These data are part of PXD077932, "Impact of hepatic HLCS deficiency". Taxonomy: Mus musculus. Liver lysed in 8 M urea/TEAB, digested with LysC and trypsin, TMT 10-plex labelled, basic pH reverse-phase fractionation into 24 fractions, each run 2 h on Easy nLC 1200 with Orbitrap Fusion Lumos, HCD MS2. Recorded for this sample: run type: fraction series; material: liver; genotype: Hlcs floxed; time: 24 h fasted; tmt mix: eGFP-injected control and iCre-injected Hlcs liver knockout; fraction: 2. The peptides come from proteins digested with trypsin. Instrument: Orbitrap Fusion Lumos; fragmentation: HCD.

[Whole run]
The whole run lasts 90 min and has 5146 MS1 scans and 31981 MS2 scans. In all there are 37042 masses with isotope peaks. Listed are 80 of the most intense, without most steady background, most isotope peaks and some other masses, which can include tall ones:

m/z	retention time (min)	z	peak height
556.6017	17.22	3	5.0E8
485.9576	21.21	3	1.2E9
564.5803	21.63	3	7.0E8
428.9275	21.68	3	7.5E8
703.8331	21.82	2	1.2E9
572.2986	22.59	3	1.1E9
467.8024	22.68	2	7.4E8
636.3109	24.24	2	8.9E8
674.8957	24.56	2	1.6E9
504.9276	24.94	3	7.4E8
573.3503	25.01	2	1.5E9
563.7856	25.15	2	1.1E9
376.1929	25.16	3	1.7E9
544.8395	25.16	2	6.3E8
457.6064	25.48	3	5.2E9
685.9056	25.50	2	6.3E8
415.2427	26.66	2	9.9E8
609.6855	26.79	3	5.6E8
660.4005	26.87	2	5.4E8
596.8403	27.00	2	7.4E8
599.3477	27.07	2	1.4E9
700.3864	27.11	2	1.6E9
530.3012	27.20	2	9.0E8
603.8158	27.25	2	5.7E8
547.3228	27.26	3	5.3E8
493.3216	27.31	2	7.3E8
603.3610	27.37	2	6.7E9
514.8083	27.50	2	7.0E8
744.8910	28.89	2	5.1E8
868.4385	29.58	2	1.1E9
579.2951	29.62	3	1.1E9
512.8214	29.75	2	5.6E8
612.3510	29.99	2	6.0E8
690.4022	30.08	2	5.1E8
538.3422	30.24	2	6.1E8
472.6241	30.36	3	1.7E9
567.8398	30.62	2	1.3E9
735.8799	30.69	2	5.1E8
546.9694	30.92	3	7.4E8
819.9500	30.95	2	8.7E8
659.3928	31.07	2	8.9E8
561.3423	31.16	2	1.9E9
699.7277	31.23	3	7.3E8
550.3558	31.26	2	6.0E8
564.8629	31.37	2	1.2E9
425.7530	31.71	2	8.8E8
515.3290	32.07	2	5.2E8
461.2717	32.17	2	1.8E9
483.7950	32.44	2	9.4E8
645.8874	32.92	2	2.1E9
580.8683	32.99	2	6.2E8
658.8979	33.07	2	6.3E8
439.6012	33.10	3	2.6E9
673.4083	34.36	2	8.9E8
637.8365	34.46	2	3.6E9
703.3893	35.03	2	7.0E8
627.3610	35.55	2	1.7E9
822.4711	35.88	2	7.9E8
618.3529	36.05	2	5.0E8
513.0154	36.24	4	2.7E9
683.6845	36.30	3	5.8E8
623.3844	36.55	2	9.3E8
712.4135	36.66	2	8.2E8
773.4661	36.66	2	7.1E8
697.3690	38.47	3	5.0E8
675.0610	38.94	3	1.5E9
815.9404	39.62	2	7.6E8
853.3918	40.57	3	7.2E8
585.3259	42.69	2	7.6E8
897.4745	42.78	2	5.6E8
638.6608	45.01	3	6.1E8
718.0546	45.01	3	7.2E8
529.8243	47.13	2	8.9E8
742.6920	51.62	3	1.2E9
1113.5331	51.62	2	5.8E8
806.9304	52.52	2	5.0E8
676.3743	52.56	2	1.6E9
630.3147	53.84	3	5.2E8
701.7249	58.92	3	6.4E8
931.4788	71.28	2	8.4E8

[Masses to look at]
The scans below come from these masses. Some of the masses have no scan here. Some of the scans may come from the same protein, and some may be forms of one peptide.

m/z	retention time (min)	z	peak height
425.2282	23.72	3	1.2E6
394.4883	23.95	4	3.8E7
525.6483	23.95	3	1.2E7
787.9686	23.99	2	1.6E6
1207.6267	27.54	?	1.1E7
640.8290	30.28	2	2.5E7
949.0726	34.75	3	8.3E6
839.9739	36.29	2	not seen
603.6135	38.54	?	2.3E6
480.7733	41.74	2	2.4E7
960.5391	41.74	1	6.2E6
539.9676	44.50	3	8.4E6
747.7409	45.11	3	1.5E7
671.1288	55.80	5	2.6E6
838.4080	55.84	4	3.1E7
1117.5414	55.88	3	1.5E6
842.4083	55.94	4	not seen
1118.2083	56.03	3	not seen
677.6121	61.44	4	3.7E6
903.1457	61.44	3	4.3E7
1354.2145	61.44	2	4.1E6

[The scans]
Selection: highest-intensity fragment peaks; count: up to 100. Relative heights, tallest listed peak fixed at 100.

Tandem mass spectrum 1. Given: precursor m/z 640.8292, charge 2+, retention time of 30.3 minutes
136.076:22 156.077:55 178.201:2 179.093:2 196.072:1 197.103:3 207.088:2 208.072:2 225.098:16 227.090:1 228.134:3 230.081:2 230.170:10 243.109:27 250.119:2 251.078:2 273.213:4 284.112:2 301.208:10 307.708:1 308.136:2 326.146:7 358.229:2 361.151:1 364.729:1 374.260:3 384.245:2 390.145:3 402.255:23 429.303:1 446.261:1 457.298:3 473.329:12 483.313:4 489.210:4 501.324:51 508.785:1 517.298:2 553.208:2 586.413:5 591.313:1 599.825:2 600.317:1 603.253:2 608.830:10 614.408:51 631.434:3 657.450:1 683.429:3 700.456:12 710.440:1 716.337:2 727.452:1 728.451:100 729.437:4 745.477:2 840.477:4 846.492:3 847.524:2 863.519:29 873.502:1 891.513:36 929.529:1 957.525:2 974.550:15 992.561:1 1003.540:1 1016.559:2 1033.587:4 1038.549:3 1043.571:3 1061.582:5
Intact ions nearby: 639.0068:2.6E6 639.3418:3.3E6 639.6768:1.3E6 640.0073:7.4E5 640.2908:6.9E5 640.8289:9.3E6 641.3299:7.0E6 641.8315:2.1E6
Assigned peaks:
| m/z | ion |
|---|---|
| 156.08 | y1 +H |
| 243.11 | y2 +S |
| 390.15 | y3 +M(ox) |
| 553.21 | y4 +Y |
| 301.21 | b1 +(tmt)-A |
| 402.26 | b2 +T |
| 501.32 | b3 +V |
| 614.41 | b4 +L |
| 728.45 | b5 +N |
| 891.51 | b6 +Y |
| 1038.55 | b7 +M(ox) |
| 225.10 | y2-H2O |
| 326.15 | y3-CH4SO |
| 489.21 | y4-CH4SO |
| 603.25 | y5-CH4SO |
| 716.34 | y6-CH4SO |
| 384.25 | b2-H2O |
| 483.31 | b3-H2O |
| 710.44 | b5-H2O |
| 873.50 | b6-H2O |
| 974.55 | b7-CH4SO |
| 1061.58 | b8-CH4SO |
| 273.21 | a1 |
| 374.26 | a2 |
| 473.33 | a3 |
| 586.41 | a4 |
| 700.46 | a5 |
| 863.52 | a6 |
| 608.83 | parent-CH4SO 2+ |
| 228.13 | int. LN |
| 136.08 | immonium Y |
| 230.17 | whole tag |
First choice: (tmt)-ATVLNYM(ox)SH [secure, 99%]
Protein: Pregnancy zone protein (Pzp, Q61838)

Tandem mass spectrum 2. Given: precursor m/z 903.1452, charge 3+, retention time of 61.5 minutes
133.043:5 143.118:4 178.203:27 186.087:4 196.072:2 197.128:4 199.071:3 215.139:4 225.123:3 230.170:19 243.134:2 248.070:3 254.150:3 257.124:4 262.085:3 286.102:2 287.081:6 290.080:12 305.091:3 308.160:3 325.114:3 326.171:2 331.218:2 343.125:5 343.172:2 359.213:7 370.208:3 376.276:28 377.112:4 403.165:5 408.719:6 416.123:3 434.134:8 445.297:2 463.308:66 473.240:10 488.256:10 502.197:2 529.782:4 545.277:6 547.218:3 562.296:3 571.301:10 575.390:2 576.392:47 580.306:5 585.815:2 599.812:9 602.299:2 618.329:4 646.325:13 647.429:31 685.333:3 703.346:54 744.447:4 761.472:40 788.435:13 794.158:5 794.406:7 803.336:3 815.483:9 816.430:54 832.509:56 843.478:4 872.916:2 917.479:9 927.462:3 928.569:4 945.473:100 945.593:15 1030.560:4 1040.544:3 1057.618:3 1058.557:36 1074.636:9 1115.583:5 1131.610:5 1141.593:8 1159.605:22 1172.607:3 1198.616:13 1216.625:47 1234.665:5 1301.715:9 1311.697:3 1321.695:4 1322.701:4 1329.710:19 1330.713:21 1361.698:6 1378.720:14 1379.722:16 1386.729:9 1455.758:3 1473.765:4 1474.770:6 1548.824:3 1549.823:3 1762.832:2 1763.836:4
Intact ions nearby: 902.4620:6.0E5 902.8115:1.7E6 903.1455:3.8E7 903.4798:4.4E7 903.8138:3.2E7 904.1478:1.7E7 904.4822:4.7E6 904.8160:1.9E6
Assigned peaks:
| m/z | ion |
|---|---|
| 376.28 | y1 +K(tmt) |
| 463.31 | y2 +S |
| 576.39 | y3 +L |
| 647.43 | y4 +A |
| 761.47 | y5 +N |
| 832.51 | y6 +A |
| 945.59 | y7 +I |
| 1074.64 | y8 +E |
| 1234.67 | y9 +C(cam) |
| 1321.70 | y10 +S |
| 1378.72 | y11 +G |
| 1548.82 | y13 +GI |
| 359.21 | b1 +(tmt)-E |
| 488.26 | b2 +E |
| 545.28 | b3 +G |
| 646.33 | b4 +T |
| 703.35 | b5 +G |
| 816.43 | b6 +I |
| 945.47 | b7 +E |
| 1058.56 | b8 +L |
| 1159.61 | b9 +T |
| 1216.63 | b10 +G |
| 1329.71 | b11 +I |
| 1386.73 | b12 +G |
| 1473.77 | b13 +S |
| 1762.83 | b15 +C(cam)E |
| 445.30 | y2-H2O |
| 744.45 | y5-NH3 |
| 815.48 | y6-NH3 |
| 928.57 | y7-NH3 |
| 1057.62 | y8-NH3 |
| 1361.70 | y11-NH3 |
| 1474.77 | y12-NH3 |
| 685.33 | b5-H2O |
| 927.46 | b7-H2O |
| 1040.54 | b8-H2O |
| 1141.59 | b9-H2O |
| 1198.62 | b10-H2O |
| 1311.70 | b11-H2O |
| 1455.76 | b13-H2O |
| 331.22 | a1 |
| 618.33 | a4 |
| 788.44 | a6 |
| 917.48 | a7 |
| 1030.56 | a8 |
| 1131.61 | a9 |
| 1301.72 | a11 |
| 186.09 | int. AN |
| 197.13 | int. LT-H2O |
| 215.14 | int. LT |
| 225.12 | int. IE-H2O |
| 243.13 | int. IE |
| 248.07 | int. SC(cam) |
| 257.12 | int. ANA |
| 262.09 | int. C(cam)E-CO |
| 287.08 | int. GSC(cam)-H2O |
| 290.08 | int. C(cam)E |
| 305.09 | int. GSC(cam) |
| 370.21 | int. IANA |
| 377.11 | int. SC(cam)E |
| 403.17 | int. C(cam)EI |
| 434.13 | int. GSC(cam)E |
| 133.04 | immonium C(cam) |
| 230.17 | whole tag |
| 1322.70 | y10 iso1 |
| 1330.71 | b11 iso1 |
| 1379.72 | y11 iso1 |
| 1549.82 | y13 iso1 |
| 1763.84 | b15 iso1 |
First choice: (tmt)-EEGTGIELTGIGSC(cam)EIANALSK(tmt) [secure, 99%]
Protein: Pregnancy zone protein (Pzp, Q61838)

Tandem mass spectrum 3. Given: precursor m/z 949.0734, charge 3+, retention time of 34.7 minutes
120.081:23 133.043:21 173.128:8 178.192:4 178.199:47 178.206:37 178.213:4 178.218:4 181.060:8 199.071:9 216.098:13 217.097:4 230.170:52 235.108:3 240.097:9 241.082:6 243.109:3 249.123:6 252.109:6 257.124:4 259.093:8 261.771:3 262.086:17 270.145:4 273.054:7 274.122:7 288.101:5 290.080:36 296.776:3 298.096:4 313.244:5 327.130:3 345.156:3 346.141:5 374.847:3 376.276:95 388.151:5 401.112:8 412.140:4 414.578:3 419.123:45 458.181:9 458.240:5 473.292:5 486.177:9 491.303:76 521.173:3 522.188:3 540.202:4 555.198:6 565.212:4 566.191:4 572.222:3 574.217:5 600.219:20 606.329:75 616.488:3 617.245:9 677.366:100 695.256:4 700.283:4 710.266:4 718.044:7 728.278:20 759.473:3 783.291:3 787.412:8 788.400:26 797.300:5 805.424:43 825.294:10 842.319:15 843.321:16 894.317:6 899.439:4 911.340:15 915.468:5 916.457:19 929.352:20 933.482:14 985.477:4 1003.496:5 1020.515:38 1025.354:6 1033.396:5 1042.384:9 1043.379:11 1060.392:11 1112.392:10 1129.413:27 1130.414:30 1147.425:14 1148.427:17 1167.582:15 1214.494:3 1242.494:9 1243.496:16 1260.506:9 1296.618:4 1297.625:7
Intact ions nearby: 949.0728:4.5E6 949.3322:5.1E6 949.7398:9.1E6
Assigned peaks:
| m/z | ion |
|---|---|
| 376.28 | y1 +K(tmt) |
| 491.30 | y2 +D |
| 606.33 | y3 +D |
| 677.37 | y4 +A |
| 805.42 | y5 +Q |
| 933.48 | y6 +Q |
| 1020.52 | y7 +S |
| 1167.58 | y8 +F |
| 1296.62 | y9 +E |
| 486.18 | b4 |
| 600.22 | b5 +N |
| 728.28 | b6 +Q |
| 842.32 | b7 +N |
| 929.35 | b8 +S |
| 1060.39 | b9 +M |
| 1147.43 | b10 +S |
| 574.22 | b10 2+ |
| 1260.51 | b11 +I |
| 473.29 | y2-H2O |
| 787.41 | y5-H2O |
| 788.40 | y5-NH3 |
| 915.47 | y6-H2O |
| 916.46 | y6-NH3 |
| 458.24 | y6-H2O 2+ |
| 1003.50 | y7-NH3 |
| 710.27 | b6-H2O |
| 825.29 | b7-NH3 |
| 911.34 | b8-H2O |
| 1042.38 | b9-H2O |
| 522.19 | b9-NH3 2+ |
| 1129.41 | b10-H2O |
| 565.21 | b10-H2O 2+ |
| 1242.49 | b11-H2O |
| 458.18 | a4 |
| 572.22 | a5 |
| 700.28 | a6 |
| 216.10 | int. SQ |
| 217.10 | int. FS-H2O |
| 235.11 | int. FS |
| 241.08 | int. EE-H2O |
| 243.11 | int. NQ |
| 252.11 | int. HN |
| 257.12 | int. QQ |
| 259.09 | int. EE |
| 262.09 | int. TC(cam) |
| 274.12 | int. IC(cam) |
| 290.08 | int. C(cam)E |
| 298.10 | int. C(cam)H |
| 401.11 | int. C(cam)EE-H2O |
| 412.14 | int. C(cam)HN |
| 419.12 | int. C(cam)EE |
| 566.19 | int. C(cam)EEF |
| 120.08 | immonium F |
| 133.04 | immonium C(cam) |
| 230.17 | whole tag |
| 1043.38 | b9-H2O iso1 |
| 1130.41 | b10-H2O iso1 |
| 1148.43 | b10 iso1 |
First choice: STC(cam)HNQNSMSIC(cam)EEFSQQADDK(tmt) [secure, 99%]
Protein: Pregnancy zone protein (Pzp, Q61838)

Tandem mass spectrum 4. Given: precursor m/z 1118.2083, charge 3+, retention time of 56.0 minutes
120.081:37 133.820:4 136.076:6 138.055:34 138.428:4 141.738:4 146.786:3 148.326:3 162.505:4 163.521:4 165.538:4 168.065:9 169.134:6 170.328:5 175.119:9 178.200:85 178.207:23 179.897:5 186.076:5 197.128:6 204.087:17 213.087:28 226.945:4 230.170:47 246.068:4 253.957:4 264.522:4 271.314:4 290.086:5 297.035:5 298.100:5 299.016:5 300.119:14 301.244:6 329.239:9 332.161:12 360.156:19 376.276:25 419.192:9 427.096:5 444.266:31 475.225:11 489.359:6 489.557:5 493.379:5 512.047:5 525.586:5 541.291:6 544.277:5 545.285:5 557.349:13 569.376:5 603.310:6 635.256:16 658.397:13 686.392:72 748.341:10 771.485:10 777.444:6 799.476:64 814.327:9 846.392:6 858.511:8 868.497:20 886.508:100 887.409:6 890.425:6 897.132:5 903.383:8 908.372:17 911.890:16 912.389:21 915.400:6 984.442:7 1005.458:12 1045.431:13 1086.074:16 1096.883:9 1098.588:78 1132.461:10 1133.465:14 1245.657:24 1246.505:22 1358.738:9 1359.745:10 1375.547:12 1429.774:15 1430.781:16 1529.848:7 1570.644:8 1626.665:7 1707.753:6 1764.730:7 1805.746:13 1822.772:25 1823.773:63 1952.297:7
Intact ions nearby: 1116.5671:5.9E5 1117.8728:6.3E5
Assigned peaks:
| m/z | ion |
|---|---|
| 175.12 | y1 +R |
| 475.23 | y4 +GNE |
| 635.26 | y5 +C(cam) |
| 748.34 | y6 +I |
| 908.37 | y7 +C(cam) |
| 1045.43 | y8 +H |
| 1132.46 | y9 +S |
| 1246.51 | y10 +N |
| 1375.55 | y11 +E |
| 1822.77 | y16 |
| 911.89 | y16 2+ |
| 329.24 | b1 +(tmt)-V |
| 444.27 | b2 +D |
| 557.35 | b3 +L |
| 686.39 | b4 +E |
| 799.48 | b5 +I |
| 886.51 | b6 +S |
| 1098.59 | b8 +PD |
| 1245.66 | b9 +F |
| 1358.74 | b10 +L |
| 1429.77 | b11 +A |
| 1805.75 | y16-NH3 |
| 903.38 | y16-NH3 2+ |
| 868.50 | b6-H2O |
| 301.24 | a1 |
| 658.40 | a4 |
| 771.49 | a5 |
| 858.51 | a6 |
| 169.13 | int. VP-CO |
| 197.13 | int. VP |
| 213.09 | int. PD |
| 300.12 | int. SPD |
| 360.16 | int. PDF |
| 544.28 | int. PDFLA |
| 120.08 | immonium F |
| 230.17 | whole tag |
| 545.29 | int. PDFLA iso1 |
| 912.39 | y16 2+ iso1 |
| 1133.47 | y9 iso1 |
| 1359.75 | b10 iso1 |
| 1430.78 | b11 iso1 |
| 1823.77 | y16 iso1 |
First choice: (tmt)-VDLEISPDFLAVPVGGHENSHC(cam)IC(cam)GNER picked at isotope +2 [secure, 99%]
Protein: Pregnancy zone protein (Pzp, Q61838)

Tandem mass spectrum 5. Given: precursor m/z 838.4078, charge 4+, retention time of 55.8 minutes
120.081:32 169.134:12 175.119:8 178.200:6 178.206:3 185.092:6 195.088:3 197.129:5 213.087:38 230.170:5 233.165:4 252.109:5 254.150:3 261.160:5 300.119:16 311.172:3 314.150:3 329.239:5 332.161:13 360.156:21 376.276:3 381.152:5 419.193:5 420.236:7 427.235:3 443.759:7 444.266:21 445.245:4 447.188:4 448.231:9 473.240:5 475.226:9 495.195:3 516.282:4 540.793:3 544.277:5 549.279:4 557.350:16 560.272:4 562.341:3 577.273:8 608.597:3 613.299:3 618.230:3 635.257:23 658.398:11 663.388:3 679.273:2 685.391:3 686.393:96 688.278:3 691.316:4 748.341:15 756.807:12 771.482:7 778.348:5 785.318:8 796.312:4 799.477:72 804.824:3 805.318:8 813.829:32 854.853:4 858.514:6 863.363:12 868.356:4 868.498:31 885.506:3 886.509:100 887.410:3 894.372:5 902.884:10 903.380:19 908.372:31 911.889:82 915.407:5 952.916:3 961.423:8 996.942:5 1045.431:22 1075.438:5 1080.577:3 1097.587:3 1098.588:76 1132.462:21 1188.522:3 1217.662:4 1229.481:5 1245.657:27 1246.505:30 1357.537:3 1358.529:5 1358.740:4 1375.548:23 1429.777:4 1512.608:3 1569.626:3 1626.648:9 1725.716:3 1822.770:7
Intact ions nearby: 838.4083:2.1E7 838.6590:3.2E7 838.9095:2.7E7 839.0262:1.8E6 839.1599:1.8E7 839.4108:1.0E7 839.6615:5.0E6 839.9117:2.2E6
Assigned peaks:
| m/z | ion |
|---|---|
| 175.12 | y1 +R |
| 475.23 | y4 +GNE |
| 635.26 | y5 +C(cam) |
| 748.34 | y6 +I |
| 908.37 | y7 +C(cam) |
| 1045.43 | y8 +H |
| 1132.46 | y9 +S |
| 1246.51 | y10 +N |
| 1375.55 | y11 +E |
| 688.28 | y11 2+ |
| 1512.61 | y12 +H |
| 756.81 | y12 2+ |
| 1569.63 | y13 +G |
| 785.32 | y13 2+ |
| 1626.65 | y14 +G |
| 813.83 | y14 2+ |
| 1725.72 | y15 +V |
| 863.36 | y15 2+ |
| 1822.77 | y16 +P |
| 911.89 | y16 2+ |
| 961.42 | y17 2+ +V |
| 996.94 | y18 2+ +A |
| 329.24 | b1 +(tmt)-V |
| 444.27 | b2 +D |
| 557.35 | b3 +L |
| 686.39 | b4 +E |
| 799.48 | b5 +I |
| 886.51 | b6 +S |
| 1098.59 | b8 +PD |
| 1245.66 | b9 +F |
| 1358.74 | b10 +L |
| 1429.78 | b11 +A |
| 618.23 | y5-NH3 |
| 1229.48 | y10-NH3 |
| 1357.54 | y11-H2O |
| 1358.53 | y11-NH3 |
| 679.27 | y11-H2O 2+ |
| 804.82 | y14-H2O 2+ |
| 805.32 | y14-NH3 2+ |
| 854.85 | y15-NH3 2+ |
| 902.88 | y16-H2O 2+ |
| 903.38 | y16-NH3 2+ |
| 952.92 | y17-NH3 2+ |
| 868.50 | b6-H2O |
| 1080.58 | b8-H2O |
| 658.40 | a4 |
| 771.48 | a5 |
| 858.51 | a6 |
| 1217.66 | a9 |
| 169.13 | int. VP-CO |
| 185.09 | int. SP |
| 195.09 | int. GH |
| 197.13 | int. VP |
| 213.09 | int. PD |
| 233.17 | int. FL-CO |
| 252.11 | int. GGH |
| 254.15 | int. PVG |
| 261.16 | int. FL |
| 300.12 | int. SPD |
| 311.17 | int. PVGG |
| 360.16 | int. PDF |
| 381.15 | int. HEN |
| 447.19 | int. SPDF |
| 448.23 | int. PVGGH |
| 473.24 | int. PDFL |
| 544.28 | int. PDFLA |
| 577.27 | int. PVGGHE |
| 120.08 | immonium F |
| 230.17 | whole tag |
First choice: (tmt)-VDLEISPDFLAVPVGGHENSHC(cam)IC(cam)GNER [secure, 99%]
Protein: Pregnancy zone protein (Pzp, Q61838)

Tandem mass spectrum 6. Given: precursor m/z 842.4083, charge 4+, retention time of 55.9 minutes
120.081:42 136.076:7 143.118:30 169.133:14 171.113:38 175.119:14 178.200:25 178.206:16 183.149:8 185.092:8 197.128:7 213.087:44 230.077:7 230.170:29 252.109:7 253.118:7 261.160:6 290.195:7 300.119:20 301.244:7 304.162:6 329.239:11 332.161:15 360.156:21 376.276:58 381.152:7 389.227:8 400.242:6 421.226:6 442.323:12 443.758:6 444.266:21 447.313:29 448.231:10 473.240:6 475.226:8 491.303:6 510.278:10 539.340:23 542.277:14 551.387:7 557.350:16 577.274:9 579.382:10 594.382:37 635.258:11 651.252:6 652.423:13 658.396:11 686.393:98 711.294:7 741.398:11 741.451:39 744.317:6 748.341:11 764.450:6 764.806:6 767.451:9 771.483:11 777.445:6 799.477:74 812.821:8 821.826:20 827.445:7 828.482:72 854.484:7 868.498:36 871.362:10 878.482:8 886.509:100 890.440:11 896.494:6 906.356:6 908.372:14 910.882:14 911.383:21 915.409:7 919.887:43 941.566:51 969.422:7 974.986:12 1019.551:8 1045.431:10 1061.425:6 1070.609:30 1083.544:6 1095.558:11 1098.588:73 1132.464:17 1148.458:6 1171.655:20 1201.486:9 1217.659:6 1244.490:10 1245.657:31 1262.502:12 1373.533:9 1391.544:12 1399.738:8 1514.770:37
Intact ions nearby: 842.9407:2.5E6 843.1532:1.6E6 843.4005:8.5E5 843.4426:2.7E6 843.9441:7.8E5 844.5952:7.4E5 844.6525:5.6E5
Compared with scan 5, this peptide measures about 16.00 Da heavier. Shared peaks include that scan's b6, b8, b9, y1, y4, y5, y6 and y7. Shifted by that mass, divided by the ion's charge: that scan's y8 to 1061.43, y9 to 1148.46, y10 to 1262.50, y11 to 1391.54, y12 2+ to 764.81.
Assigned peaks:
| m/z | ion |
|---|---|
| 175.12 | y1 +R |
| 304.16 | y2 +E |
| 475.23 | y4 +GN |
| 635.26 | y5 +C(cam) |
| 748.34 | y6 +I |
| 908.37 | y7 +C(cam) |
| 1061.43 | y8 +H(ox) |
| 1148.46 | y9 +S |
| 1262.50 | y10 +N |
| 1391.54 | y11 +E |
| 764.81 | y12 2+ +H |
| 821.83 | y14 2+ +GG |
| 871.36 | y15 2+ +V |
| 919.89 | y16 2+ +P |
| 969.42 | y17 2+ +V |
| 329.24 | b1 +(tmt)-V |
| 444.27 | b2 +D |
| 557.35 | b3 +L |
| 686.39 | b4 +E |
| 799.48 | b5 +I |
| 886.51 | b6 +S |
| 1098.59 | b8 +PD |
| 1245.66 | b9 +F |
| 1244.49 | y10-H2O |
| 1373.53 | y11-H2O |
| 812.82 | y14-H2O 2+ |
| 910.88 | y16-H2O 2+ |
| 911.38 | y16-NH3 2+ |
| 539.34 | b3-H2O |
| 868.50 | b6-H2O |
| 301.24 | a1 |
| 658.40 | a4 |
| 771.48 | a5 |
| 1217.66 | a9 |
| 143.12 | int. AV-CO |
| 169.13 | int. VP-CO |
| 171.11 | int. AV |
| 185.09 | int. SP |
| 197.13 | int. VP |
| 213.09 | int. PD |
| 252.11 | int. GGH |
| 261.16 | int. FL |
| 300.12 | int. SPD |
| 360.16 | int. PDF |
| 381.15 | int. HEN |
| 448.23 | int. PVGGH |
| 473.24 | int. PDFL |
| 577.27 | int. PVGGHE |
| 120.08 | immonium F |
| 230.17 | whole tag |
First choice: (tmt)-VDLEISPDFLAVPVGGHENSH(ox)C(cam)IC(cam)GNER [favoured, 65%]
Protein: Pregnancy zone protein (Pzp, Q61838), if the peptide is right

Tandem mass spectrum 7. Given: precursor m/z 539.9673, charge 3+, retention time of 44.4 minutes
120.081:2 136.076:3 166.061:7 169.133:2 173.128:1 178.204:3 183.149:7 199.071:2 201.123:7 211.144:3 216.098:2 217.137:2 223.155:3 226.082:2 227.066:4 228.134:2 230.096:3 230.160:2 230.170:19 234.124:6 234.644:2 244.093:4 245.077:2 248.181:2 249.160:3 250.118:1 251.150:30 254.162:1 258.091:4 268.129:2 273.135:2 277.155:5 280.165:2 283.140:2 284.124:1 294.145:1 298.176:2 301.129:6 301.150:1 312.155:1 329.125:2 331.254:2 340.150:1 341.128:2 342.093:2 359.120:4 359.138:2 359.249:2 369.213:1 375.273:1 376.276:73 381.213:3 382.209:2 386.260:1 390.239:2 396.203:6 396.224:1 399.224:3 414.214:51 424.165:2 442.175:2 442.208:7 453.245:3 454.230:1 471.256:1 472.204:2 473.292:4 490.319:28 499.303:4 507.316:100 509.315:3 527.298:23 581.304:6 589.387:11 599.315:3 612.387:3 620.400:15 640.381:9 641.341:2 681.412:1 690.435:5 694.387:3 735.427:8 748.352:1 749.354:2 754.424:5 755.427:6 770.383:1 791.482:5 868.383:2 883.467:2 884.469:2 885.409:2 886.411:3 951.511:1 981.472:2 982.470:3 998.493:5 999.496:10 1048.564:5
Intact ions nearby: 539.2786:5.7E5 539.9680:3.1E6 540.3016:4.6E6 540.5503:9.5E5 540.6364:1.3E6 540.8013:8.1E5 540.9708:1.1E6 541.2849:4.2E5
Assigned peaks:
| m/z | ion |
|---|---|
| 376.28 | y1 +K(tmt) |
| 507.32 | y2 +M |
| 254.16 | y2 2+ |
| 620.40 | y3 +I |
| 735.43 | y4 +D |
| 251.15 | b2 +IH |
| 414.21 | b3 +Y |
| 527.30 | b4 +L |
| 640.38 | b5 +L |
| 754.42 | b6 +N |
| 883.47 | b7 +E |
| 998.49 | b8 +D |
| 359.25 | y1-NH3 |
| 396.20 | b3-H2O |
| 981.47 | b8-NH3 |
| 223.16 | a2 |
| 499.30 | a4 |
| 612.39 | a5 |
| 216.10 | int. NE-CO |
| 226.08 | int. NE-H2O |
| 227.07 | int. ED-H2O |
| 228.13 | int. LN |
| 244.09 | int. NE |
| 245.08 | int. ED |
| 249.16 | int. YL-CO |
| 273.14 | int. HY-CO |
| 277.16 | int. YL |
| 301.13 | int. HY |
| 359.12 | int. NED |
| 390.24 | int. YLL |
| 472.20 | int. LNED |
| 136.08 | immonium Y |
| 230.17 | whole tag |
First choice: IHYLLNEDIMK(tmt) [secure, 99%]
Protein: Pregnancy zone protein (Pzp, Q61838)

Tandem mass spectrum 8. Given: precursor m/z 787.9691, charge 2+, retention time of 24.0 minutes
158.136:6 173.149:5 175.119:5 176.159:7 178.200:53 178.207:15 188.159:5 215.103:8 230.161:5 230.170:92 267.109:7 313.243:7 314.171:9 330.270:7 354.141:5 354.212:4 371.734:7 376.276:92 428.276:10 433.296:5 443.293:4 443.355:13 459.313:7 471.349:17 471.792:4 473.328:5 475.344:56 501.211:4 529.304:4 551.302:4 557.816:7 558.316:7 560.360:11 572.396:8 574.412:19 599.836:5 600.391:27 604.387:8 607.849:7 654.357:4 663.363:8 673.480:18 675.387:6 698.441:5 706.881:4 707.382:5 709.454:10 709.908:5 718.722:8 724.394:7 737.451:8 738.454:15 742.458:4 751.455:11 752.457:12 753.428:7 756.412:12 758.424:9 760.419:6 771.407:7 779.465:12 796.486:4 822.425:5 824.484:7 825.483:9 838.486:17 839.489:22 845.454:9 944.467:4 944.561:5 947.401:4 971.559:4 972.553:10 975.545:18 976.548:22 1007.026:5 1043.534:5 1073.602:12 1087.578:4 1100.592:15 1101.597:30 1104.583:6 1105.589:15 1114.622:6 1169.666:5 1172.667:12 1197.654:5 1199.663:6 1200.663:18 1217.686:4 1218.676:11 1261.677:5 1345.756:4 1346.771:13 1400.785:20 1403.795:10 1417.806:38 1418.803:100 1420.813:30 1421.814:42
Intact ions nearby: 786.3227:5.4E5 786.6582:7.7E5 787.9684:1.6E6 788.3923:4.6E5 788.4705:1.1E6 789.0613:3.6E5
Assigned peaks:
| m/z | ion |
|---|---|
| 376.28 | y1 +K(tmt) |
| 475.34 | y2 +V |
| 604.39 | y3 +E |
| 751.46 | y4 +F |
| 838.49 | y5 +S |
| 975.55 | y6 +H |
| 1104.58 | y7 +E |
| 471.35 | b2 +K(tmt)I |
| 600.39 | b3 +E |
| 737.45 | b4 +H |
| 824.48 | b5 +S |
| 971.56 | b6 +F |
| 1100.59 | b7 +E |
| 1199.66 | b8 +V |
| 330.27 | a1 |
| 443.36 | a2 |
| 572.40 | a3 |
| 709.45 | a4 |
| 796.49 | a5 |
| 354.14 | int. EHS |
| 501.21 | int. EHSF |
| 230.17 | whole tag |
| 976.55 | y6 iso1 |
First choice: K(tmt)IEHSFEVK(tmt) [probable, 95%]
Protein: Pregnancy zone protein (Pzp, Q61838)

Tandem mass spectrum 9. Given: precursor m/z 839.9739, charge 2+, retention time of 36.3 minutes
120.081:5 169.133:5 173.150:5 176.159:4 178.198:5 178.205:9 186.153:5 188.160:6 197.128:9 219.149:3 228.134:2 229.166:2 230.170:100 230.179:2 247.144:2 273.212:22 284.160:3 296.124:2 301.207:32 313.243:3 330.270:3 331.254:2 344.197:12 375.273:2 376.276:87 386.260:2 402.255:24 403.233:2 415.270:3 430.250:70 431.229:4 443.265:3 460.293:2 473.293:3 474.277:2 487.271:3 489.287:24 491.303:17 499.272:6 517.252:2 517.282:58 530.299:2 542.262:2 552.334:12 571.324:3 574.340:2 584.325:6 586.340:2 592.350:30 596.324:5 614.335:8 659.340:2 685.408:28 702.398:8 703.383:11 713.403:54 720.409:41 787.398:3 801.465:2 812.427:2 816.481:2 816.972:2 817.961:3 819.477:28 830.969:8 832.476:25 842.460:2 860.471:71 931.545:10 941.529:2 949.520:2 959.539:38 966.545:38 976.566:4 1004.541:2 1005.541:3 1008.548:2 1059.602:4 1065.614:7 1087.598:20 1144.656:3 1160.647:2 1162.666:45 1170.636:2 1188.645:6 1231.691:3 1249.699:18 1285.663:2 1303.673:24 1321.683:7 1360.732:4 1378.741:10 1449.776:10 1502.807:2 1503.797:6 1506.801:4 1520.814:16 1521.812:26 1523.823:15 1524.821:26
Assigned peaks:
| m/z | ion |
|---|---|
| 376.28 | y1 +K(tmt) |
| 491.30 | y2 +D |
| 592.35 | y3 +T |
| 720.41 | y4 +Q |
| 819.48 | y5 +V |
| 966.55 | y6 +F |
| 1065.61 | y7 +V |
| 1162.67 | y8 +P |
| 1249.70 | y9 +S |
| 1378.74 | y10 +E |
| 301.21 | b1 +(tmt)-A |
| 430.25 | b2 +E |
| 517.28 | b3 +S |
| 614.34 | b4 +P |
| 713.40 | b5 +V |
| 860.47 | b6 +F |
| 959.54 | b7 +V |
| 1087.60 | b8 +Q |
| 1188.65 | b9 +T |
| 1303.67 | b10 +D |
| 473.29 | y2-H2O |
| 474.28 | y2-NH3 |
| 574.34 | y3-H2O |
| 702.40 | y4-H2O |
| 703.38 | y4-NH3 |
| 801.47 | y5-H2O |
| 949.52 | y6-NH3 |
| 1144.66 | y8-H2O |
| 1231.69 | y9-H2O |
| 1360.73 | y10-H2O |
| 499.27 | b3-H2O |
| 596.32 | b4-H2O |
| 842.46 | b6-H2O |
| 941.53 | b7-H2O |
| 1170.64 | b9-H2O |
| 1285.66 | b10-H2O |
| 273.21 | a1 |
| 402.26 | a2 |
| 489.29 | a3 |
| 586.34 | a4 |
| 685.41 | a5 |
| 832.48 | a6 |
| 931.55 | a7 |
| 1059.60 | a8 |
| 1160.65 | a9 |
| 830.97 | parent-H2O 2+ |
| 169.13 | int. PV-CO |
| 197.13 | int. PV |
| 219.15 | int. VF-CO |
| 228.13 | int. VQ |
| 247.14 | int. VF |
| 284.16 | int. SPV |
| 344.20 | int. PVF |
| 431.23 | int. SPVF |
| 443.27 | int. PVFV |
| 571.32 | int. PVFVQ |
| 120.08 | immonium F |
| 230.17 | whole tag |
First choice: (tmt)-AESPVFVQTDK(tmt) [secure, 99%]
Protein: Pregnancy zone protein (Pzp, Q61838)

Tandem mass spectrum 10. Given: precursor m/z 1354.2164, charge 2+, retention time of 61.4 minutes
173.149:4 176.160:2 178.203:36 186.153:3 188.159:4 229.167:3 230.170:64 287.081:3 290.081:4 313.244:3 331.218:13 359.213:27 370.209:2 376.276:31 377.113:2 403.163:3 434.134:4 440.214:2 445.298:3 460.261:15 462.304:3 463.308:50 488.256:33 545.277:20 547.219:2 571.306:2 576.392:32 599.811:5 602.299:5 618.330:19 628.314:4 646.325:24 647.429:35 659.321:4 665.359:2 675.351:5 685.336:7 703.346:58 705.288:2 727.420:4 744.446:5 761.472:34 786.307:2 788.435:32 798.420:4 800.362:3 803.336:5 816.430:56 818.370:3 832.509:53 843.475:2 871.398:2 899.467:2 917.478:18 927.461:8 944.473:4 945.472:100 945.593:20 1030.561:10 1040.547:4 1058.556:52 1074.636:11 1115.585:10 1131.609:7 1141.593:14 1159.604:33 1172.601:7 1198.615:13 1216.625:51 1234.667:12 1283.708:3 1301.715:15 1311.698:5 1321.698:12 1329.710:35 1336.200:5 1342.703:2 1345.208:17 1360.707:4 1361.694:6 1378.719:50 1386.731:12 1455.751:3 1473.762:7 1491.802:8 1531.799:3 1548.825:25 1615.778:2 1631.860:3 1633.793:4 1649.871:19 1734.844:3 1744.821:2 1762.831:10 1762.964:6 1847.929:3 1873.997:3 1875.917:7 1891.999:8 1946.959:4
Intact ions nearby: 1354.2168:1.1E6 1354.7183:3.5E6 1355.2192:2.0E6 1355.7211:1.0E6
Same neutral mass as scan 2, in a different charge state and at about the same time. Recurring here: that scan's y5, y6, y7, y8, y9, y10, y11 and y13.
Assigned peaks:
| m/z | ion |
|---|---|
| 376.28 | y1 +K(tmt) |
| 463.31 | y2 +S |
| 576.39 | y3 +L |
| 647.43 | y4 +A |
| 761.47 | y5 +N |
| 832.51 | y6 +A |
| 945.59 | y7 +I |
| 1074.64 | y8 +E |
| 1234.67 | y9 +C(cam) |
| 1321.70 | y10 +S |
| 1378.72 | y11 +G |
| 1491.80 | y12 +I |
| 1548.83 | y13 +G |
| 1649.87 | y14 +T |
| 1762.96 | y15 +L |
| 1892.00 | y16 +E |
| 359.21 | b1 +(tmt)-E |
| 488.26 | b2 +E |
| 545.28 | b3 +G |
| 646.33 | b4 +T |
| 703.35 | b5 +G |
| 816.43 | b6 +I |
| 945.47 | b7 +E |
| 1058.56 | b8 +L |
| 1159.60 | b9 +T |
| 1216.63 | b10 +G |
| 1329.71 | b11 +I |
| 1386.73 | b12 +G |
| 1473.76 | b13 +S |
| 1633.79 | b14 +C(cam) |
| 1762.83 | b15 +E |
| 1875.92 | b16 +I |
| 1946.96 | b17 +A |
| 445.30 | y2-H2O |
| 744.45 | y5-NH3 |
| 1360.71 | y11-H2O |
| 1361.69 | y11-NH3 |
| 1531.80 | y13-NH3 |
| 1631.86 | y14-H2O |
| 1874.00 | y16-H2O |
| 628.31 | b4-H2O |
| 685.34 | b5-H2O |
| 798.42 | b6-H2O |
| 927.46 | b7-H2O |
| 1040.55 | b8-H2O |
| 1141.59 | b9-H2O |
| 1198.62 | b10-H2O |
| 1311.70 | b11-H2O |
| 1455.75 | b13-H2O |
| 1615.78 | b14-H2O |
| 1744.82 | b15-H2O |
| 331.22 | a1 |
| 460.26 | a2 |
| 618.33 | a4 |
| 675.35 | a5 |
| 788.44 | a6 |
| 917.48 | a7 |
| 1030.56 | a8 |
| 1131.61 | a9 |
| 1301.72 | a11 |
| 1734.84 | a15 |
| 1847.93 | a16 |
| 1345.21 | parent-H2O 2+ |
| 290.08 | int. C(cam)E |
| 370.21 | int. IANA |
| 377.11 | int. SC(cam)E |
| 403.16 | int. C(cam)EI |
| 434.13 | int. GSC(cam)E |
| 230.17 | whole tag |
First choice: (tmt)-EEGTGIELTGIGSC(cam)EIANALSK(tmt) [secure, 99%]
Protein: Pregnancy zone protein (Pzp, Q61838)

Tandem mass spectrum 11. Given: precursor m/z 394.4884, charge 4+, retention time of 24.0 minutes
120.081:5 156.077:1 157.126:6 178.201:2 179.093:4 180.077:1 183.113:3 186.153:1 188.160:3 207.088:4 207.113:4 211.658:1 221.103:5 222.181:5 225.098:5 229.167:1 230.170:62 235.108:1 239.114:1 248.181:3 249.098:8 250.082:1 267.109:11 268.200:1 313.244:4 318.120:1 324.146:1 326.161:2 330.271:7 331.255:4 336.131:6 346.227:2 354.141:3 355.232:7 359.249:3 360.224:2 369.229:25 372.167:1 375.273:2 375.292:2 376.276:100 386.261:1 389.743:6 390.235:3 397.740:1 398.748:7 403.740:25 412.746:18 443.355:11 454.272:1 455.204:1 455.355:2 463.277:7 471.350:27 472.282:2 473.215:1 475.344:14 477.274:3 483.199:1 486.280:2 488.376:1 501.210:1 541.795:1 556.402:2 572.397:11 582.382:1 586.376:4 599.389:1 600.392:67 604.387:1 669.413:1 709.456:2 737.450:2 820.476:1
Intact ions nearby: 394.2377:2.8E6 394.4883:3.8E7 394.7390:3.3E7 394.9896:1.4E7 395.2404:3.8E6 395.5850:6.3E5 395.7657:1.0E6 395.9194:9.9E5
The same neutral mass as scan 8, in a different charge state and at about the same time. Recurring here: that scan's b2, b3, b4, y1, y2 and y3.
Assigned peaks:
| m/z | ion |
|---|---|
| 376.28 | y1 +K(tmt) |
| 475.34 | y2 +V |
| 604.39 | y3 +E |
| 471.35 | b2 +K(tmt)I |
| 600.39 | b3 +E |
| 737.45 | b4 +H |
| 369.23 | b4 2+ |
| 412.75 | b5 2+ +S |
| 486.28 | b6 2+ +F |
| 359.25 | y1-NH3 |
| 586.38 | y3-H2O |
| 820.48 | y5-H2O |
| 582.38 | b3-H2O |
| 360.22 | b4-H2O 2+ |
| 403.74 | b5-H2O 2+ |
| 477.27 | b6-H2O 2+ |
| 541.80 | b7-H2O 2+ |
| 330.27 | a1 |
| 443.36 | a2 |
| 572.40 | a3 |
| 709.46 | a4 |
| 390.24 | parent-NH3 4+ |
| 207.09 | int. HS-H2O |
| 207.11 | int. SF-CO |
| 225.10 | int. HS |
| 235.11 | int. SF |
| 239.11 | int. EH-CO |
| 249.10 | int. EH-H2O |
| 267.11 | int. EH |
| 336.13 | int. EHS-H2O |
| 354.14 | int. EHS |
| 372.17 | int. HSF |
| 501.21 | int. EHSF |
| 120.08 | immonium F |
| 230.17 | whole tag |
First choice: K(tmt)IEHSFEVK(tmt) [favoured, 75%]; or (tmt)-KIEHSFEVK(tmt) [outside chance, 20%]
Same sequence; the site is what is uncertain.
Protein: Pregnancy zone protein (Pzp, Q61838)

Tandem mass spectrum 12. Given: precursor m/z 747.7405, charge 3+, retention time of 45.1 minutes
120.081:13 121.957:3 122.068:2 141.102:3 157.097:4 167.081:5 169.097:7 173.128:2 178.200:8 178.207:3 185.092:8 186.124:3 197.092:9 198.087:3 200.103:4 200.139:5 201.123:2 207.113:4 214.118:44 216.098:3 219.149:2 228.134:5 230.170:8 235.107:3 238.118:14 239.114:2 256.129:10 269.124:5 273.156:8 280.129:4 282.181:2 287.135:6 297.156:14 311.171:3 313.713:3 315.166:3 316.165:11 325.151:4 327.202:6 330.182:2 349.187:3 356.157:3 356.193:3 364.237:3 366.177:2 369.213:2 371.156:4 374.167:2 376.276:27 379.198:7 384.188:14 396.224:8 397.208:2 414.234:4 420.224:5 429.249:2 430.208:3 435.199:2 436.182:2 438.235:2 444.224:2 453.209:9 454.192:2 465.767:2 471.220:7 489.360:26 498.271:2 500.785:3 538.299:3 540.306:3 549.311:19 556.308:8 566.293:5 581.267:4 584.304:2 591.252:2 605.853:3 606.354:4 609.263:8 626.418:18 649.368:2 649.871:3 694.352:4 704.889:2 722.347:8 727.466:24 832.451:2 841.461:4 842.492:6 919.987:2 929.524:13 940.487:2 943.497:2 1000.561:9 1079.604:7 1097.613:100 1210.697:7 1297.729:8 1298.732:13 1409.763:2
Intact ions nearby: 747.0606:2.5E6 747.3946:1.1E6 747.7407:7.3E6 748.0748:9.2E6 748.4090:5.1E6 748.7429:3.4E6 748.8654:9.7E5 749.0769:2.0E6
Assigned peaks:
| m/z | ion |
|---|---|
| 376.28 | y1 +K(tmt) |
| 489.36 | y2 +L |
| 626.42 | y3 +H |
| 313.71 | y3 2+ |
| 727.47 | y4 +T |
| 364.24 | y4 2+ |
| 842.49 | y5 +D |
| 929.52 | y6 +S |
| 1000.56 | y7 +A |
| 500.79 | y7 2+ |
| 1097.61 | y8 +P |
| 549.31 | y8 2+ |
| 1210.70 | y9 +L |
| 605.85 | y9 2+ |
| 1297.73 | y10 +S |
| 649.37 | y10 2+ |
| 214.12 | b2 +VN |
| 327.20 | b3 +L |
| 414.23 | b4 +S |
| 1079.60 | y8-H2O |
| 540.31 | y8-H2O 2+ |
| 704.89 | y11-NH3 2+ |
| 832.45 | y14-NH3 2+ |
| 197.09 | b2-NH3 |
| 396.22 | b4-H2O |
| 397.21 | b4-NH3 |
| 186.12 | a2 |
| 141.10 | int. PA-CO |
| 157.10 | int. PS-CO |
| 167.08 | int. PS-H2O |
| 169.10 | int. PA |
| 173.13 | int. LS-CO |
| 185.09 | int. PS |
| 198.09 | int. QS-H2O |
| 200.10 | int. AQ |
| 200.14 | int. NL-CO |
| 201.12 | int. LS |
| 207.11 | int. SF-CO |
| 216.10 | int. QS |
| 228.13 | int. NL |
| 235.11 | int. SF |
| 238.12 | int. PSA-H2O |
| 239.11 | int. TH |
| 256.13 | int. PSA |
| 269.12 | int. SAQ-H2O |
| 282.18 | int. LPA |
| 287.14 | int. SAQ |
| 297.16 | int. NLS-H2O |
| 315.17 | int. NLS |
| 369.21 | int. SLPA |
| 371.16 | int. PASD |
| 374.17 | int. SAQS |
| 384.19 | int. PSAQ |
| 471.22 | int. PSAQS |
| 584.30 | int. PSAQSL |
| 609.26 | int. PASDTH |
| 120.08 | immonium F |
| 230.17 | whole tag |
First choice: VNLSFPSAQSLPASDTHLK(tmt) [secure, 99%]
Protein: Pregnancy zone protein (Pzp, Q61838)

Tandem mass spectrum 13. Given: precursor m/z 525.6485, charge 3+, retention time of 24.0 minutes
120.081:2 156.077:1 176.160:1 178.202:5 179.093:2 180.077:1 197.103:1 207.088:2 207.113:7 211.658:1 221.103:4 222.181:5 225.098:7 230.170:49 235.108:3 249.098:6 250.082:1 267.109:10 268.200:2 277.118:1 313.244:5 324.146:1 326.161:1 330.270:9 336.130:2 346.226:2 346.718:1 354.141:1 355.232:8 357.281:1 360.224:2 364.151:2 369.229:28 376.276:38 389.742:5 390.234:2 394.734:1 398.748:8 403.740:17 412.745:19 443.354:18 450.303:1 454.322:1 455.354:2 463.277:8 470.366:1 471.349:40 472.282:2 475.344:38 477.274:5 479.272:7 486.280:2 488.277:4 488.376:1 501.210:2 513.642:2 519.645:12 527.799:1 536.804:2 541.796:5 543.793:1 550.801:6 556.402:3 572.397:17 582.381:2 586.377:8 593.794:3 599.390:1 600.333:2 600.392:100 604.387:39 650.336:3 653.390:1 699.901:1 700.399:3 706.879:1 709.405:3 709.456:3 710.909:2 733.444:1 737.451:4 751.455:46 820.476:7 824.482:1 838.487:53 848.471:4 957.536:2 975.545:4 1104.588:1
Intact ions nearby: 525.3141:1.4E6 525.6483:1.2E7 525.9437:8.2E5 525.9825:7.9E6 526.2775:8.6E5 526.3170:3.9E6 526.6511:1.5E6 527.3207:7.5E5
Same neutral mass as scan 8, in a different charge state and at about the same time. Recurring here: scan 8's b5, y1, y2, y3, y4, y5, y6 and y7.
Assigned peaks:
| m/z | ion |
|---|---|
| 376.28 | y1 +K(tmt) |
| 475.34 | y2 +V |
| 604.39 | y3 +E |
| 751.46 | y4 +F |
| 838.49 | y5 +S |
| 975.55 | y6 +H |
| 488.28 | y6 2+ |
| 1104.59 | y7 +E |
| 471.35 | b2 +K(tmt)I |
| 600.39 | b3 +E |
| 737.45 | b4 +H |
| 369.23 | b4 2+ |
| 824.48 | b5 +S |
| 412.75 | b5 2+ |
| 486.28 | b6 2+ +F |
| 550.80 | b7 2+ +E |
| 600.33 | b8 2+ +V |
| 586.38 | y3-H2O |
| 733.44 | y4-H2O |
| 820.48 | y5-H2O |
| 957.54 | y6-H2O |
| 479.27 | y6-H2O 2+ |
| 543.79 | y7-H2O 2+ |
| 454.32 | b2-NH3 |
| 582.38 | b3-H2O |
| 360.22 | b4-H2O 2+ |
| 403.74 | b5-H2O 2+ |
| 477.27 | b6-H2O 2+ |
| 541.80 | b7-H2O 2+ |
| 330.27 | a1 |
| 443.35 | a2 |
| 572.40 | a3 |
| 709.46 | a4 |
| 519.65 | parent-H2O 3+ |
| 197.10 | int. HS-CO |
| 207.09 | int. HS-H2O |
| 207.11 | int. SF-CO |
| 225.10 | int. HS |
| 235.11 | int. SF |
| 249.10 | int. EH-H2O |
| 267.11 | int. EH |
| 277.12 | int. FE |
| 336.13 | int. EHS-H2O |
| 354.14 | int. EHS |
| 364.15 | int. SFE |
| 501.21 | int. EHSF |
| 120.08 | immonium F |
| 230.17 | whole tag |
First choice: K(tmt)IEHSFEVK(tmt) [uncertain, 60%]; or (tmt)-KIEHSFEVK(tmt) [outside chance, 35%]
Same sequence; the site is what is uncertain.
Protein: Pregnancy zone protein (Pzp, Q61838)

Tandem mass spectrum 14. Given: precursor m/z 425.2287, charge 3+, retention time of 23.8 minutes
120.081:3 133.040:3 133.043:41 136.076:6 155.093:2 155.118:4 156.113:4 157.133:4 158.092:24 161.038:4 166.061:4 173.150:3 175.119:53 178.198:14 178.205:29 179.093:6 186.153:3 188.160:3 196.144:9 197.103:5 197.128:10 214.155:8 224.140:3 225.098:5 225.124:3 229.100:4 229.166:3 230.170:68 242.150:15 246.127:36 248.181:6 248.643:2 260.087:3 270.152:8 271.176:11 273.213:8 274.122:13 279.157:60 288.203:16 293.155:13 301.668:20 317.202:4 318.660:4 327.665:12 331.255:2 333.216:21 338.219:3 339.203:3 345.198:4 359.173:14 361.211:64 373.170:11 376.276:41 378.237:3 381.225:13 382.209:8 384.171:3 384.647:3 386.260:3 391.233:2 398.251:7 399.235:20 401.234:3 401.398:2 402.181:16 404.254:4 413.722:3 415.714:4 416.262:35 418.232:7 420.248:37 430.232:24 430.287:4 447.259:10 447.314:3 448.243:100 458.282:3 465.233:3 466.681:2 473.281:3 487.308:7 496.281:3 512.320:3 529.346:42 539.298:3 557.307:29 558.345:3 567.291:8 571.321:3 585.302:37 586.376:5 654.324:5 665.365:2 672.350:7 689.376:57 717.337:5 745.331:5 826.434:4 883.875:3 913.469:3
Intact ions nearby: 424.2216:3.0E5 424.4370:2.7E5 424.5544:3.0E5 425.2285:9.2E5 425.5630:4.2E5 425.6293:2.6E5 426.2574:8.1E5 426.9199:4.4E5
Assigned peaks:
| m/z | ion |
|---|---|
| 175.12 | y1 +R |
| 288.20 | y2 +I |
| 416.26 | y3 +Q |
| 529.35 | y4 +I |
| 689.38 | y5 +C(cam) |
| 826.43 | y6 +H |
| 413.72 | y6 2+ |
| 913.47 | y7 +S |
| 361.21 | b1 +(tmt)-M |
| 448.24 | b2 +S |
| 585.30 | b3 +H |
| 293.16 | b3 2+ |
| 745.33 | b4 +C(cam) |
| 373.17 | b4 2+ |
| 158.09 | y1-NH3 |
| 271.18 | y2-NH3 |
| 398.25 | y3-H2O |
| 399.24 | y3-NH3 |
| 512.32 | y4-NH3 |
| 672.35 | y5-NH3 |
| 430.23 | b2-H2O |
| 567.29 | b3-H2O |
| 333.22 | a1 |
| 420.25 | a2 |
| 557.31 | a3 |
| 717.34 | a4 |
| 197.10 | int. SH-CO |
| 214.16 | int. IQ-CO |
| 225.10 | int. SH |
| 242.15 | int. IQ |
| 246.13 | int. C(cam)I-CO |
| 274.12 | int. C(cam)I |
| 402.18 | int. C(cam)IQ |
| 133.04 | immonium C(cam) |
| 230.17 | whole tag |
First choice: (tmt)-MSHC(cam)IQIR [secure, 99%]
Protein: Pregnancy zone protein (Pzp, Q61838)

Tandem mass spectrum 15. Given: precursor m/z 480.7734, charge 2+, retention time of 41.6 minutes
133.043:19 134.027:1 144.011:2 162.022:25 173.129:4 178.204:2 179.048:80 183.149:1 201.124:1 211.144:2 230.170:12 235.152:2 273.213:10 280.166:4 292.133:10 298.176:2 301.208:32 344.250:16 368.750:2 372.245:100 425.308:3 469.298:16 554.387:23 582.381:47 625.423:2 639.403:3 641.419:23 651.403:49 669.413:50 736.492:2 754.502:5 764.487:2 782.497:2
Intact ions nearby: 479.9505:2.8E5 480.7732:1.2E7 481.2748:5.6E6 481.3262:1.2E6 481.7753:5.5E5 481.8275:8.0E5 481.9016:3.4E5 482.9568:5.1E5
Assigned peaks:
| m/z | ion |
|---|---|
| 179.05 | y1 +C(cam) |
| 292.13 | y2 +L |
| 301.21 | b1 +(tmt)-A |
| 372.25 | b2 +A |
| 469.30 | b3 +P |
| 582.38 | b4 +L |
| 669.41 | b5 +S |
| 782.50 | b6 +L |
| 651.40 | b5-H2O |
| 764.49 | b6-H2O |
| 273.21 | a1 |
| 344.25 | a2 |
| 554.39 | a4 |
| 641.42 | a5 |
| 754.50 | a6 |
| 173.13 | int. LS-CO |
| 183.15 | int. PL-CO |
| 201.12 | int. LS |
| 211.14 | int. PL |
| 280.17 | int. PLS-H2O |
| 298.18 | int. PLS |
| 133.04 | immonium C(cam) |
| 230.17 | whole tag |
First choice: (tmt)-AAPLSLC(cam) [secure, 99%]
Protein: Pregnancy zone protein (Pzp, Q61838)

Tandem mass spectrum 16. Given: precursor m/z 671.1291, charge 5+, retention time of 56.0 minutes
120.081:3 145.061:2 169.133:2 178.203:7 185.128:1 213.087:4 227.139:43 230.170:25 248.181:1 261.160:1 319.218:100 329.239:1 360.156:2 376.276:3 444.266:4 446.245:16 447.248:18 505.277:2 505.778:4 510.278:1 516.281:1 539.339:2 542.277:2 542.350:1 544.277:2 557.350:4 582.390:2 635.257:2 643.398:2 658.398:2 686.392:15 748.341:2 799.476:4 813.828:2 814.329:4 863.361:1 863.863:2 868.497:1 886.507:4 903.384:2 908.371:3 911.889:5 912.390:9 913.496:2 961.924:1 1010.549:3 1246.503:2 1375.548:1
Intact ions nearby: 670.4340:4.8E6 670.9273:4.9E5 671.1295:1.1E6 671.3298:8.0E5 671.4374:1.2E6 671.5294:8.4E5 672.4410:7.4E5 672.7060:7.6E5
Assigned peaks:
| m/z | ion |
|---|---|
| 635.26 | y5 |
| 748.34 | y6 +I |
| 908.37 | y7 +C(cam) |
| 1246.50 | y10 +NSH |
| 1375.55 | y11 +E |
| 813.83 | y14 2+ +GGH |
| 863.36 | y15 2+ +V |
| 911.89 | y16 2+ +P |
| 329.24 | b1 +(tmt)-V |
| 444.27 | b2 +D |
| 557.35 | b3 +L |
| 686.39 | b4 +E |
| 799.48 | b5 +I |
| 886.51 | b6 +S |
| 903.38 | y16-NH3 2+ |
| 539.34 | b3-H2O |
| 868.50 | b6-H2O |
| 658.40 | a4 |
| 120.08 | immonium F |
| 230.17 | whole tag |
| 814.33 | y14 2+ iso1 |
| 863.86 | y15 2+ iso1 |
| 912.39 | y16 2+ iso1 |
First choice: (tmt)-VDLEISPDFLAVPVGGHENSHC(cam)IC(cam)GNER picked at isotope +1 [secure, 99%]
Protein: Pregnancy zone protein (Pzp, Q61838)

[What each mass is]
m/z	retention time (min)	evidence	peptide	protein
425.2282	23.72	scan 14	(tmt)-MSHC(cam)IQIR	Pzp
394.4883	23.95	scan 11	K(tmt)IEHSFEVK(tmt) (site uncertain)	Pzp
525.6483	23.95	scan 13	K(tmt)IEHSFEVK(tmt) (site uncertain)	Pzp
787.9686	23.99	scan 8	K(tmt)IEHSFEVK(tmt)	Pzp
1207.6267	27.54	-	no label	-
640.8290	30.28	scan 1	(tmt)-ATVLNYM(ox)SH	Pzp
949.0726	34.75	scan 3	STC(cam)HNQNSMSIC(cam)EEFSQQADDK(tmt)	Pzp
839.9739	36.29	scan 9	(tmt)-AESPVFVQTDK(tmt)	Pzp
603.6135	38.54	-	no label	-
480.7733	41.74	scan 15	(tmt)-AAPLSLC(cam)	Pzp
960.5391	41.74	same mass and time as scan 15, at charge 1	(tmt)-AAPLSLC(cam)	Pzp
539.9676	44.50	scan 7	IHYLLNEDIMK(tmt)	Pzp
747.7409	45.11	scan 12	VNLSFPSAQSLPASDTHLK(tmt)	Pzp
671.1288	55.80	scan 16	(tmt)-VDLEISPDFLAVPVGGHENSHC(cam)IC(cam)GNER picked at isotope +1	Pzp
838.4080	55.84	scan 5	(tmt)-VDLEISPDFLAVPVGGHENSHC(cam)IC(cam)GNER	Pzp
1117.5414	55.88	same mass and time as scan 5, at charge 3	(tmt)-VDLEISPDFLAVPVGGHENSHC(cam)IC(cam)GNER	Pzp
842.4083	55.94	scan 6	(tmt)-VDLEISPDFLAVPVGGHENSH(ox)C(cam)IC(cam)GNER (uncertain)	Pzp, if the peptide is right
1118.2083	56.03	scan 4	(tmt)-VDLEISPDFLAVPVGGHENSHC(cam)IC(cam)GNER picked at isotope +2	Pzp
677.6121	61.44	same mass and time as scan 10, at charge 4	(tmt)-EEGTGIELTGIGSC(cam)EIANALSK(tmt)	Pzp
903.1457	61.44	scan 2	(tmt)-EEGTGIELTGIGSC(cam)EIANALSK(tmt)	Pzp
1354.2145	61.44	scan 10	(tmt)-EEGTGIELTGIGSC(cam)EIANALSK(tmt)	Pzp

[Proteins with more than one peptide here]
- Scans 1, 2, 3, 4, 5, 7, 8, 9, 10, 11, 12, 13, 14, 15 and 16: 10 peptides of Pregnancy zone protein (Pzp, Q61838). These scans cover residues 123-133, 212-220, 275-296, 327-348, 477-487, 567-585, 588-594 and 824-865 of its 1495 residues. Scan 6 may belong here too.